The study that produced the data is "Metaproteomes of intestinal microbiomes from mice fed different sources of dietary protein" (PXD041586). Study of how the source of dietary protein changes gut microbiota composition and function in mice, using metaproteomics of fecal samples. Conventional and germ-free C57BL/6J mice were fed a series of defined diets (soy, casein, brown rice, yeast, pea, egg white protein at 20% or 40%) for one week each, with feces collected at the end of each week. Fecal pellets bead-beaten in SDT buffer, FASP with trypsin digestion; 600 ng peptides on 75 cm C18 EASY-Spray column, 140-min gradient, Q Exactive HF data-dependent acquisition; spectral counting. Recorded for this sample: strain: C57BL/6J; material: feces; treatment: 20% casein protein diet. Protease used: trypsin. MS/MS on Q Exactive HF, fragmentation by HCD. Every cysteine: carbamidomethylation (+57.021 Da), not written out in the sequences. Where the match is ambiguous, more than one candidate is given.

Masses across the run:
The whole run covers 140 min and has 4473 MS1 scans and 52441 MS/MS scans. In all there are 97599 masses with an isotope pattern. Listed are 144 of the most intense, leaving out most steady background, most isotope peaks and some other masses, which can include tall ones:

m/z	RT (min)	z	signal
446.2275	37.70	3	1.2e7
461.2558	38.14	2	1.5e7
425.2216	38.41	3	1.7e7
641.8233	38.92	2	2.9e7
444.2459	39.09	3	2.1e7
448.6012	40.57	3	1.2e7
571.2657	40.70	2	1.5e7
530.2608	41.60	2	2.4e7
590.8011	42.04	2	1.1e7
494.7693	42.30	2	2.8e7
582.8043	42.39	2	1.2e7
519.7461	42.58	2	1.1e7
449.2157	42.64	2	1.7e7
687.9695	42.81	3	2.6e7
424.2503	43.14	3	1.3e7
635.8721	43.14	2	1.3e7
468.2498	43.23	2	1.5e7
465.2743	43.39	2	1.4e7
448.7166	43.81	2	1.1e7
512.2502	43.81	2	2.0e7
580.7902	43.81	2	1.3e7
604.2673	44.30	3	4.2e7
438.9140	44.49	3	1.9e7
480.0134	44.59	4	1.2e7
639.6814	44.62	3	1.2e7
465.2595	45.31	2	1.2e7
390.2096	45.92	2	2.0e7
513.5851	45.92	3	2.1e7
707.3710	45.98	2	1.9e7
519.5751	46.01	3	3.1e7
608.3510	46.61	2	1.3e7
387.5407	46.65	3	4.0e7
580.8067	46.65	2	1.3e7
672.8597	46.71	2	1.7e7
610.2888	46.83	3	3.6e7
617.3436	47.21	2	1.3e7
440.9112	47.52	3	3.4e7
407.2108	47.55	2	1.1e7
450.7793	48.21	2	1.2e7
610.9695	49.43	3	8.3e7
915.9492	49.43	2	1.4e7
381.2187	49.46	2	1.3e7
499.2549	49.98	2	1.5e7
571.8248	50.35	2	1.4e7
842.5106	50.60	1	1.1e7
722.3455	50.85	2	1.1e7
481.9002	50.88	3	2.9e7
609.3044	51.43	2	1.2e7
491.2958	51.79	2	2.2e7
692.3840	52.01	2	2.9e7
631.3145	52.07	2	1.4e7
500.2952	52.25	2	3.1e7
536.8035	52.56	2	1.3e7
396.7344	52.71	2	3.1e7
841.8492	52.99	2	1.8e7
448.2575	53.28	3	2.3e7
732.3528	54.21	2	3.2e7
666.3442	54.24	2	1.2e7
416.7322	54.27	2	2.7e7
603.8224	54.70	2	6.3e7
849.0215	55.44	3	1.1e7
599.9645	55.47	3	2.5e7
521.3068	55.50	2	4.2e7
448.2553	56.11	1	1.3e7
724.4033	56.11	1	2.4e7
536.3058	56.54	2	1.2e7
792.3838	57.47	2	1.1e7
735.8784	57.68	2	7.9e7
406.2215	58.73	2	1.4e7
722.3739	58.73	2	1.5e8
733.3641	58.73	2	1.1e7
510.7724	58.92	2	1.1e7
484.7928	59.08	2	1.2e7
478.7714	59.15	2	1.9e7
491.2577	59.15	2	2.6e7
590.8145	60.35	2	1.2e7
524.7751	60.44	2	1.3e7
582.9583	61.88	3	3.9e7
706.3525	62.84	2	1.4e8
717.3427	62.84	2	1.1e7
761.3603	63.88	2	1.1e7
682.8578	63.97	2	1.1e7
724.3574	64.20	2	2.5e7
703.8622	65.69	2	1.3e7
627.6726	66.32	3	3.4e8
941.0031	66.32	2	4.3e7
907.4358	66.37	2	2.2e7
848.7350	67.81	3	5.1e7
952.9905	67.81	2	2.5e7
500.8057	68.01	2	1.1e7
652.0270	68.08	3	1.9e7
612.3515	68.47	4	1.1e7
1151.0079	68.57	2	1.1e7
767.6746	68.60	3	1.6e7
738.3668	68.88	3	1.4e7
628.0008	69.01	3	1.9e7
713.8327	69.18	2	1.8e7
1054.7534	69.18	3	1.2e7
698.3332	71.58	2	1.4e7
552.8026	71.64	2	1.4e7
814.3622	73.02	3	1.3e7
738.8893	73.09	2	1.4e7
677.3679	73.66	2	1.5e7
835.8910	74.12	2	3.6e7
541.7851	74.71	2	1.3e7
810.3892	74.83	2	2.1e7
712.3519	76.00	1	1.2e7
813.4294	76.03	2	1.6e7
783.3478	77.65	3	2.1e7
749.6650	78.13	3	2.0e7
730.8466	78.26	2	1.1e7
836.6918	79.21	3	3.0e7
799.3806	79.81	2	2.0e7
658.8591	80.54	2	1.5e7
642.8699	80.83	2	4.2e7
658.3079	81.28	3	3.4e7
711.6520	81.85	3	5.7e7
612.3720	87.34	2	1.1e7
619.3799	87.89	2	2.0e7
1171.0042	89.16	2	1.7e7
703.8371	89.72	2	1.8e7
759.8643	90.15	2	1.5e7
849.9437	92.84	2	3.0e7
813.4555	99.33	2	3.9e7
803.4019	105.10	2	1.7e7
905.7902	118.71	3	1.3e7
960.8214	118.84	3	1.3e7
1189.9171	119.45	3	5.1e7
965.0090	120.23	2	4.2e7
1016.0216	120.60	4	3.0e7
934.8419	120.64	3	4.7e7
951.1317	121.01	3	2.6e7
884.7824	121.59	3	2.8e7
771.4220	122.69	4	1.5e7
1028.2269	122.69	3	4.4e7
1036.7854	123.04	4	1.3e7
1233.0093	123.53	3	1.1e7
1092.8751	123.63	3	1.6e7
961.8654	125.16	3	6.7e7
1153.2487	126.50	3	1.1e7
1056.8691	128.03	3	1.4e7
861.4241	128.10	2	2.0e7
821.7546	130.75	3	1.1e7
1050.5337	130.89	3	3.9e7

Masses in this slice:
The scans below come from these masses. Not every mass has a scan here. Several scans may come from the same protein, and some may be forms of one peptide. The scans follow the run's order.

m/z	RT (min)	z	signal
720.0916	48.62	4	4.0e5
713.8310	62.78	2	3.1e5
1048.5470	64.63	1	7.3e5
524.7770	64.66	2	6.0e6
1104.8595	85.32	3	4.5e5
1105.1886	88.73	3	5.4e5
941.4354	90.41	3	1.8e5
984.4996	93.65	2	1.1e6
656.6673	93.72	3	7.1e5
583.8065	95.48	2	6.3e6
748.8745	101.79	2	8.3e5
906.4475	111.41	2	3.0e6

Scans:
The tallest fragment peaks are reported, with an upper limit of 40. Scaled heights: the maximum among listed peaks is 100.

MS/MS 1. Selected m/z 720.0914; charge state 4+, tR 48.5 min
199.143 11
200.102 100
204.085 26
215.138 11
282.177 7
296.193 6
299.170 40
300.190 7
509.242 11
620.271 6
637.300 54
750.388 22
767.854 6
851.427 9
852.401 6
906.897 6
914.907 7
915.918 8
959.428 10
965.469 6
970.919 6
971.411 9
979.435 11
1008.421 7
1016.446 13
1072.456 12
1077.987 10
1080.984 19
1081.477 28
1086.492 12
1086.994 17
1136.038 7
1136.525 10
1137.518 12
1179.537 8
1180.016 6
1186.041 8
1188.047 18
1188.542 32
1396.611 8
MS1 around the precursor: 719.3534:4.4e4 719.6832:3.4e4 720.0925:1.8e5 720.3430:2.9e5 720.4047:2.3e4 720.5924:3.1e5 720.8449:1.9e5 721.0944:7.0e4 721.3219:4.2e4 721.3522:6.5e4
Match: no reliable match

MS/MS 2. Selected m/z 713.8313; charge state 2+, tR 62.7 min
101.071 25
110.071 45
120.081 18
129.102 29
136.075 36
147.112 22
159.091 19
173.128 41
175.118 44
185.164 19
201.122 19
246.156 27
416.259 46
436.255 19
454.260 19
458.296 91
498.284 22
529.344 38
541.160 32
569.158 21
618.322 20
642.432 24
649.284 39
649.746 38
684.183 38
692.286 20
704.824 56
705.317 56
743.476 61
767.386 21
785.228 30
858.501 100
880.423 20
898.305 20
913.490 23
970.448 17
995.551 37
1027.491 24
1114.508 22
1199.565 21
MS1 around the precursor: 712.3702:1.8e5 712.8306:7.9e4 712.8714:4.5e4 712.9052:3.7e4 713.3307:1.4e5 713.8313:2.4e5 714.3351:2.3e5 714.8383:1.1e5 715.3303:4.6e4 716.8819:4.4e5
Match: CCQ(-nh3)HDTILGIAR, probability 90%
Protein: Colipase (Clps, Q9CQC2, Mus musculus)
Peak identities:
  110.071 H immonium
  175.118 y1
  246.156 y2
  416.259 y4
  498.284 y9 2+
  529.344 y5
  541.160 a4
  569.158 b4
  642.432 y6
  684.183 b5
  704.824 prec-H2O 2+
  705.317 prec-NH3 2+
  743.476 y7
  785.228 b6
  858.501 y8
  898.305 b7
  995.551 y9

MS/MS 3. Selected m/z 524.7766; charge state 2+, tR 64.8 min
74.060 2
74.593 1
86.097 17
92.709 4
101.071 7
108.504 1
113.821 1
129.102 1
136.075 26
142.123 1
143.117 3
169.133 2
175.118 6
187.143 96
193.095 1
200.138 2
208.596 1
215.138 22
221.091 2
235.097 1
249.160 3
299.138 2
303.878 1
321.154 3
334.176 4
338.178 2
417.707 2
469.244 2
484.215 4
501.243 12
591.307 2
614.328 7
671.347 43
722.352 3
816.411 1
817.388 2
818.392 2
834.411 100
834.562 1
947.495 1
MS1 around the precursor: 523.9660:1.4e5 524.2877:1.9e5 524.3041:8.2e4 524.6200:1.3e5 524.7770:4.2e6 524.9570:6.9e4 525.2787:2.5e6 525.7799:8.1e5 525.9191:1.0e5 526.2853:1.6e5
Match: TLYGIYYR, probability 99%
Protein: Colipase (Clps, Q9CQC2, Mus musculus)
Peak identities:
  74.060 a1
  86.097 L/I immonium
  136.075 Y immonium
  175.118 y1
  187.143 a2
  193.095 internal-YG-CO
  215.138 b2
  221.091 internal-YG
  321.154 y2-NH3
  334.176 internal-LYG
  338.178 y2
  417.707 y6 2+
  484.215 y3-NH3
  501.243 y3
  614.328 y4
  671.347 y5
  817.388 y6-NH3
  834.411 y6
  947.495 y7

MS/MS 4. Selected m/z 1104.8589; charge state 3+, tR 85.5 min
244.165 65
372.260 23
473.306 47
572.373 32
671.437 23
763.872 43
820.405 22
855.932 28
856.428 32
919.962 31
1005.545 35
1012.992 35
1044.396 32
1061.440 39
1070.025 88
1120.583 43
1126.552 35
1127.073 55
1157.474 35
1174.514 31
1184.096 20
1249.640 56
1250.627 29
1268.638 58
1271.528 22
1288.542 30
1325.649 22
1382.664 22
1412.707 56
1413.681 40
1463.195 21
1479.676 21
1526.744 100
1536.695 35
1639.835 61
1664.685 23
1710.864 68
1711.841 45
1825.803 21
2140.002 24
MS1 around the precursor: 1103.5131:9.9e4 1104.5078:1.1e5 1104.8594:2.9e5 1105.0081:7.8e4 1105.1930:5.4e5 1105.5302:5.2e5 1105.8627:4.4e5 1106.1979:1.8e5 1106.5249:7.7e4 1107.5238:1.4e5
Match: VSDSCNNGNLINWQALNYEDNGYVVTKPK, probability 99%
Protein: Pentraxin family member (Mptx1, A0A0R4J077, Mus musculus)
Peak identities:
  244.165 y2
  372.260 y3
  473.306 y4
  572.373 y5
  671.437 y6
  763.872 y13 2+
  820.405 y14 2+
  855.932 y15 2+
  856.428 y15 2+ 13C
  919.962 y16 2+
  1012.992 y17 2+
  1044.396 b10-NH3
  1061.440 b10
  1070.025 y18 2+
  1120.583 y10
  1126.552 y19 2+
  1157.474 b11-NH3
  1174.514 b11
  1249.640 y11
  1268.638 y22 2+
  1271.528 b12-NH3
  1288.542 b12
  1325.649 y23 2+
  1382.664 y24 2+
  1412.707 y12
  1526.744 y13
  1639.835 y14
  1710.864 y15

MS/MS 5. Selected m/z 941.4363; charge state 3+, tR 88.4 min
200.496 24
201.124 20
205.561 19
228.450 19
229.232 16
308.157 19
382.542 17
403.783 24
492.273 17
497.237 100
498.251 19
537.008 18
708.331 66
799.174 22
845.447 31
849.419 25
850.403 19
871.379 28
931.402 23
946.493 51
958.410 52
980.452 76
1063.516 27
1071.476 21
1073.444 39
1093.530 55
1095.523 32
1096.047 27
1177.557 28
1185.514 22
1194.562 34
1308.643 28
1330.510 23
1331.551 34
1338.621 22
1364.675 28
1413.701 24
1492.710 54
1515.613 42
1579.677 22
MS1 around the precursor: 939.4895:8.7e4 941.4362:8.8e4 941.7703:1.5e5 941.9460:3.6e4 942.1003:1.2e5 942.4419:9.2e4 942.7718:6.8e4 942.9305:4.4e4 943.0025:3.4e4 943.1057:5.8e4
Match: KGYTVGGDAMITLGQEQDSYGGNFDAK, probability 90%
Protein: Pentraxin family member (Mptx1, A0A0R4J077, Mus musculus)
Peak identities:
  201.124 y2-NH3
  708.331 y7
  849.419 b9
  871.379 y8
  958.410 y9
  980.452 b10
  1071.476 y20-H2O 2+
  1073.444 y10
  1093.530 b11
  1177.557 b12-NH3
  1194.562 b12
  1338.621 b26 2+
  1364.675 b14
  1492.710 b15
  1515.613 y14

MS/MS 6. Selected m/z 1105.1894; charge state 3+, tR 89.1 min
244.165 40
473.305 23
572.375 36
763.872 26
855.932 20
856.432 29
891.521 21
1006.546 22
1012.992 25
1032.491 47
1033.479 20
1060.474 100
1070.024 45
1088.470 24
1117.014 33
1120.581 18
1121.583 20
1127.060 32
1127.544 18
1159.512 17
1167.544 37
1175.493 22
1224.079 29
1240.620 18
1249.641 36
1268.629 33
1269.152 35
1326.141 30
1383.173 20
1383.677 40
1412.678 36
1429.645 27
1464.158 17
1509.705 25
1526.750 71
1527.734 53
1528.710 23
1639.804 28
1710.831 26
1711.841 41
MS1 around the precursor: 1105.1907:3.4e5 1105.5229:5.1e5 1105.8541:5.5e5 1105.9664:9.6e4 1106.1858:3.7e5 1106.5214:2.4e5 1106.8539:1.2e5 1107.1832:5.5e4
Compared with scan 4, the neutral mass is about 0.99 Da heavier. Shared peaks include scan 4's y13, y13 2+, y14, y15, y15 2+, y17 2+, y18 2+ and y22 2+. Shifted by that mass, divided by the ion's charge: that scan's b11 to 1175.493, y23 2+ to 1326.141, y24 2+ to 1383.173.
Match: VSDSCNN(deam)GNLINWQALNYEDNGYVVTKPK, probability 80%; or VSDSCNNGN(deam)LINWQALNYEDNGYVVTKPK, probability 10%
These differ only in where the modification sits.
Protein: Pentraxin family member (Mptx1, A0A0R4J077, Mus musculus)
Peak identities for the first candidate:
  244.165 y2
  473.305 y4
  572.375 y5
  763.872 y13 2+
  855.932 y15 2+
  856.432 y15 2+ 13C
  891.521 y8
  1012.992 y17 2+
  1070.024 y18 2+
  1120.581 y10
  1121.583 y10 13C
  1175.493 b11
  1249.641 y11
  1268.629 y22 2+
  1326.141 y23 2+
  1383.173 y24 2+
  1383.677 y24 2+ 13C
  1412.678 y12
  1509.705 y13-NH3
  1526.750 y13
  1639.804 y14
  1710.831 y15
  1711.841 y15 13C

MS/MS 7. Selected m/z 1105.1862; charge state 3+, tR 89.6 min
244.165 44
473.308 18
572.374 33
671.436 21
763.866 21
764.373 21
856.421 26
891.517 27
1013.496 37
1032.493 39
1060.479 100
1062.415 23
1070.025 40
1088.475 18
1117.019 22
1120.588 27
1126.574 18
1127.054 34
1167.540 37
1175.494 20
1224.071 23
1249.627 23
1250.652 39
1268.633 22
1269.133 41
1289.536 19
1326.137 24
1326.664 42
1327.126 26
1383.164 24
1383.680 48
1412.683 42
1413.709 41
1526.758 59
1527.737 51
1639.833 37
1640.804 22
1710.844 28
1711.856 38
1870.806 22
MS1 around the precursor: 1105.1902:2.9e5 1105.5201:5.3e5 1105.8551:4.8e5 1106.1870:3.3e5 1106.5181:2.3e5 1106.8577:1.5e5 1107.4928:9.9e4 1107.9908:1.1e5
Compared with scan 4, this peptide measures about 0.98 Da heavier. Recurring here: that scan's y12, y13, y13 2+, y14, y15, y18 2+, y19 2+ and y22 2+. Shifted by that mass, divided by the ion's charge: scan 4's b10 to 1062.415, b11 to 1175.494, b12 to 1289.536, y23 2+ to 1326.137, y24 2+ to 1383.164.
Match: VSDSCNN(deam)GNLINWQALNYEDNGYVVTKPK, probability 75%; or VSDSCNNGN(deam)LINWQALNYEDNGYVVTKPK, probability 10%
These differ only in where the modification sits.
Protein: Pentraxin family member (Mptx1, A0A0R4J077, Mus musculus)
Peak identities for the first candidate:
  244.165 y2
  473.308 y4
  572.374 y5
  671.436 y6
  763.866 y13 2+
  764.373 y13 2+ 13C
  891.517 y8
  1062.415 b10
  1070.025 y18 2+
  1120.588 y10
  1126.574 y19 2+
  1175.494 b11
  1249.627 y11
  1268.633 y22 2+
  1269.133 y22 2+ 13C
  1289.536 b12
  1326.137 y23 2+
  1383.164 y24 2+
  1412.683 y12
  1526.758 y13
  1639.833 y14
  1710.844 y15
  1711.856 y15 13C

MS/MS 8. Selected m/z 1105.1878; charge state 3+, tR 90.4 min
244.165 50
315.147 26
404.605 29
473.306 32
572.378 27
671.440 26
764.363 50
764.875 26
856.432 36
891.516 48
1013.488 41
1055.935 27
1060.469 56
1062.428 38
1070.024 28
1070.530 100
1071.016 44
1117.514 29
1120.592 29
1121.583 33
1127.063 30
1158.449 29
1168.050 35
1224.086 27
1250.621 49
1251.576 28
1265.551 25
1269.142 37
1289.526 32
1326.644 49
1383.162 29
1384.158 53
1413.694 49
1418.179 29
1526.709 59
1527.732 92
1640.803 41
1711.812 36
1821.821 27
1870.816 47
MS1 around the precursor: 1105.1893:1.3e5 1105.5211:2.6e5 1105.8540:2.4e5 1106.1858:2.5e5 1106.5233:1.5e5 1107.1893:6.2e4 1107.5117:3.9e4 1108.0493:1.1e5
Compared with scan 4, this peptide measures about 0.99 Da heavier. Recurring here: scan 4's y2, y4, y5 and y6. Moved by the same mass, divided by the ion's charge: scan 4's y10 to 1121.583, y11 to 1250.621, y12 to 1413.694, y13 to 1527.732, y13 2+ to 764.363.
Match: VSDSCNNGNLINWQALNYEDN(deam)GYVVTKPK, probability 95%
Protein: Pentraxin family member (Mptx1, A0A0R4J077, Mus musculus)
Peak identities:
  244.165 y2
  315.147 internal-WQ
  473.306 y4
  572.378 y5
  671.440 y6
  764.363 y13 2+
  856.432 y15 2+
  891.516 y8
  1013.488 y17 2+
  1070.530 y18 2+
  1121.583 y10
  1127.063 y19 2+
  1250.621 y11
  1269.142 y22 2+
  1383.162 y24 2+
  1413.694 y12
  1526.709 b27-H2O 2+
  1527.732 y13
  1640.803 y14

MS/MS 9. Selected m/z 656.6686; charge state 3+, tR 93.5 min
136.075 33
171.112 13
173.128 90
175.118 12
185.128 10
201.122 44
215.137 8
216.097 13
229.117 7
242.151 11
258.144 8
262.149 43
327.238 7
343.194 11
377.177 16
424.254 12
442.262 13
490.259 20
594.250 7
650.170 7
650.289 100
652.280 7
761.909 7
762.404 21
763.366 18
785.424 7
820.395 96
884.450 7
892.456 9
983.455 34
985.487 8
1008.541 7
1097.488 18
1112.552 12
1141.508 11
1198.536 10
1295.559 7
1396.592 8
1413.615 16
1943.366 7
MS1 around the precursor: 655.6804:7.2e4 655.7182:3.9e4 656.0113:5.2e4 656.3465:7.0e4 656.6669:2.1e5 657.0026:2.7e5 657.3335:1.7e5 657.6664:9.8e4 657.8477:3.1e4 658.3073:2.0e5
Match: SIIGAITNTNYGICLDSR, probability 99%
Protein: Colipase (Clps, Q9CQC2, Mus musculus)
Peak identities:
  136.075 Y immonium
  171.112 internal-IG
  173.128 a2
  175.118 y1
  185.128 internal-AI
  201.122 b2
  215.137 internal-IT
  216.097 internal-TN
  229.117 internal-LD
  262.149 y2
  343.194 internal-GAIT
  377.177 y3
  424.254 b5-H2O
  442.262 b5
  490.259 y4
  650.289 y5
  763.366 y6
  820.395 y7
  983.455 y8
  1097.488 y9
  1198.536 y10
  1295.559 y11-NH3
  1396.592 y12-NH3
  1413.615 y12

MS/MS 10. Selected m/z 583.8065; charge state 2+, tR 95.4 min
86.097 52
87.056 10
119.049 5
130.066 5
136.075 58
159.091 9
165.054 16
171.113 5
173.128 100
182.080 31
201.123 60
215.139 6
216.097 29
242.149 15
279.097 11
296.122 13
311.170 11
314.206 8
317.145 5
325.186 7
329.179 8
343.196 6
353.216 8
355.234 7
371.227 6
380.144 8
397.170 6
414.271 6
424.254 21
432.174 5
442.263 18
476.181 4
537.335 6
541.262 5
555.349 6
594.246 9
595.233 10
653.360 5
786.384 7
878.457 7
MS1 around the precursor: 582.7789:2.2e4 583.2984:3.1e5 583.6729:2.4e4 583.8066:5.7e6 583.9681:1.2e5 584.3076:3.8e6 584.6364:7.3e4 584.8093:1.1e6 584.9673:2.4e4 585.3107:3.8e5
Match: SIIGAITNTNY, probability 99%
Protein: Colipase (Clps, Q9CQC2, Mus musculus)
Peak identities:
  86.097 L/I immonium
  87.056 N immonium
  136.075 Y immonium
  171.113 internal-IG
  173.128 a2
  182.080 y1
  201.123 b2
  215.139 internal-IT
  216.097 internal-TN
  242.149 internal-IGA
  279.097 y2-NH3
  296.122 y2
  311.170 internal-ITN-H2O
  314.206 b3
  317.145 internal-TNT
  329.179 internal-ITN
  343.196 internal-GAIT
  353.216 b4-H2O
  355.234 internal-IIGA
  371.227 b4
  380.144 y3-NH3
  397.170 y3
  414.271 a5
  424.254 b5-H2O
  442.263 b5
  537.335 b6-H2O
  555.349 b6
  594.246 y5-H2O
  595.233 y5-NH3

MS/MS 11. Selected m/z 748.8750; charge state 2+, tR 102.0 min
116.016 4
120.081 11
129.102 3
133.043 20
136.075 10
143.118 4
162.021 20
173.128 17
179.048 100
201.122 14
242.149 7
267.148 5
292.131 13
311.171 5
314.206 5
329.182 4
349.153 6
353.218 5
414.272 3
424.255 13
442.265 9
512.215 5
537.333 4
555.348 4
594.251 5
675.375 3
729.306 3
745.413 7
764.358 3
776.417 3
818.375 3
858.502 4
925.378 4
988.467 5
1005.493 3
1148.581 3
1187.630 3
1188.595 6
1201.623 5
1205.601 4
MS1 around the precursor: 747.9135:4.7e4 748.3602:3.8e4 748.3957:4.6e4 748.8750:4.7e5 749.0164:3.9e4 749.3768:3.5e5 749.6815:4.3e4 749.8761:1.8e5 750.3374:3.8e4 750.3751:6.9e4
Relative to scan 10, the neutral mass is about 330.14 Da heavier. Recurring here: scan 10's b2, b3, b5 and b6. Moved by the same mass: scan 10's y1 to 512.215 (y4 here).
Match: SIIGAITNTNYGIC, probability 99%
Protein: Colipase (Clps, Q9CQC2, Mus musculus)
Peak identities:
  133.043 C(cam) immonium
  136.075 Y immonium
  173.128 a2
  179.048 y1
  201.122 b2
  242.149 internal-IGA
  292.131 y2
  311.171 internal-ITN-H2O
  314.206 b3
  329.182 internal-ITN
  349.153 y3
  353.218 b4-H2O
  414.272 a5
  424.255 b5-H2O
  442.265 b5
  512.215 y4
  537.333 b6-H2O
  555.348 b6
  1148.581 b11
  1188.595 b12-NH3
  1205.601 b12

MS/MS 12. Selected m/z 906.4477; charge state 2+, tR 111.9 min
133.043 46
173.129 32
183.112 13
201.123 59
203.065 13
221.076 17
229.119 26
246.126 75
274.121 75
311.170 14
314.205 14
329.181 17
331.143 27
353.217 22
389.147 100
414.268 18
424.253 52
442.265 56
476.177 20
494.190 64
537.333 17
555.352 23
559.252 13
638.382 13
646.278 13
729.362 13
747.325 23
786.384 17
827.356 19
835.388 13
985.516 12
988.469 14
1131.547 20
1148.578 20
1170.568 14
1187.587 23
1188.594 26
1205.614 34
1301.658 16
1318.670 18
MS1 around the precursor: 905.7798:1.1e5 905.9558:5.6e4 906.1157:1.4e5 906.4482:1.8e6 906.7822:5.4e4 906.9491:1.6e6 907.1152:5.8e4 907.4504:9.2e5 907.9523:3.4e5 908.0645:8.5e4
Relative to scan 9, this peptide measures about 156.10 Da lighter. Recurring here: scan 9's b2 and b5. Moved by the same mass: that scan's y3 to 221.076 (y2 here), y5 to 494.190 (y4 here), y8 to 827.356 (y7 here).
Match: SIIGAITNTNYGICLDS, probability 99%
Protein: Colipase (Clps, Q9CQC2, Mus musculus)
Peak identities:
  133.043 C(cam) immonium
  173.129 a2
  183.112 b2-H2O
  201.123 b2
  203.065 y2-H2O
  221.076 y2
  229.119 internal-LD
  246.126 internal-IC-CO
  274.121 internal-IC
  311.170 internal-ITN-H2O
  314.205 b3
  329.181 internal-ITN
  331.143 internal-GIC
  353.217 b4-H2O
  389.147 internal-CLD
  414.268 a5
  424.253 b5-H2O
  442.265 b5
  476.177 y4-H2O
  494.190 y4
  537.333 b6-H2O
  555.352 b6
  638.382 b7-H2O
  646.278 y6-H2O
  827.356 y7
  985.516 b10
  1131.547 b11-NH3
  1148.578 b11
  1187.587 b12-H2O
  1188.594 b12-NH3
  1205.614 b12
  1301.658 b13-NH3

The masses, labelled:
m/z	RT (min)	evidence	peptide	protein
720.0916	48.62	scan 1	unassigned	-
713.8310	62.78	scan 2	CCQ(-nh3)HDTILGIAR	Clps
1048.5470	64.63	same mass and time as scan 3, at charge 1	TLYGIYYR	Clps
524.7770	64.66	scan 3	TLYGIYYR	Clps
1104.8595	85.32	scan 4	VSDSCNNGNLINWQALNYEDNGYVVTKPK	Mptx1
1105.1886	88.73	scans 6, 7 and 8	VSDSCNNGNLINWQALNYEDN(deam)GYVVTKPK	Mptx1
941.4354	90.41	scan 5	KGYTVGGDAMITLGQEQDSYGGNFDAK	Mptx1
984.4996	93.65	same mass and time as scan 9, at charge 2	SIIGAITNTNYGICLDSR	Clps
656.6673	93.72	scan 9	SIIGAITNTNYGICLDSR	Clps
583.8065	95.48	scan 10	SIIGAITNTNY	Clps
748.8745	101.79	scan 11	SIIGAITNTNYGIC	Clps
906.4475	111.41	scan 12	SIIGAITNTNYGICLDS	Clps

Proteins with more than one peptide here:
- Scans 2, 3, 9, 10, 11 and 12: 6 peptides of Colipase (Clps, Q9CQC2, Mus musculus). These scans cover residues 45-56, 71-78 and 92-109 of its 113 residues.
- Scans 4, 5, 6, 7 and 8: 2 peptides of Pentraxin family member (Mptx1, A0A0R4J077, Mus musculus). These scans cover residues 140-166 and 188-216 of its 219 residues.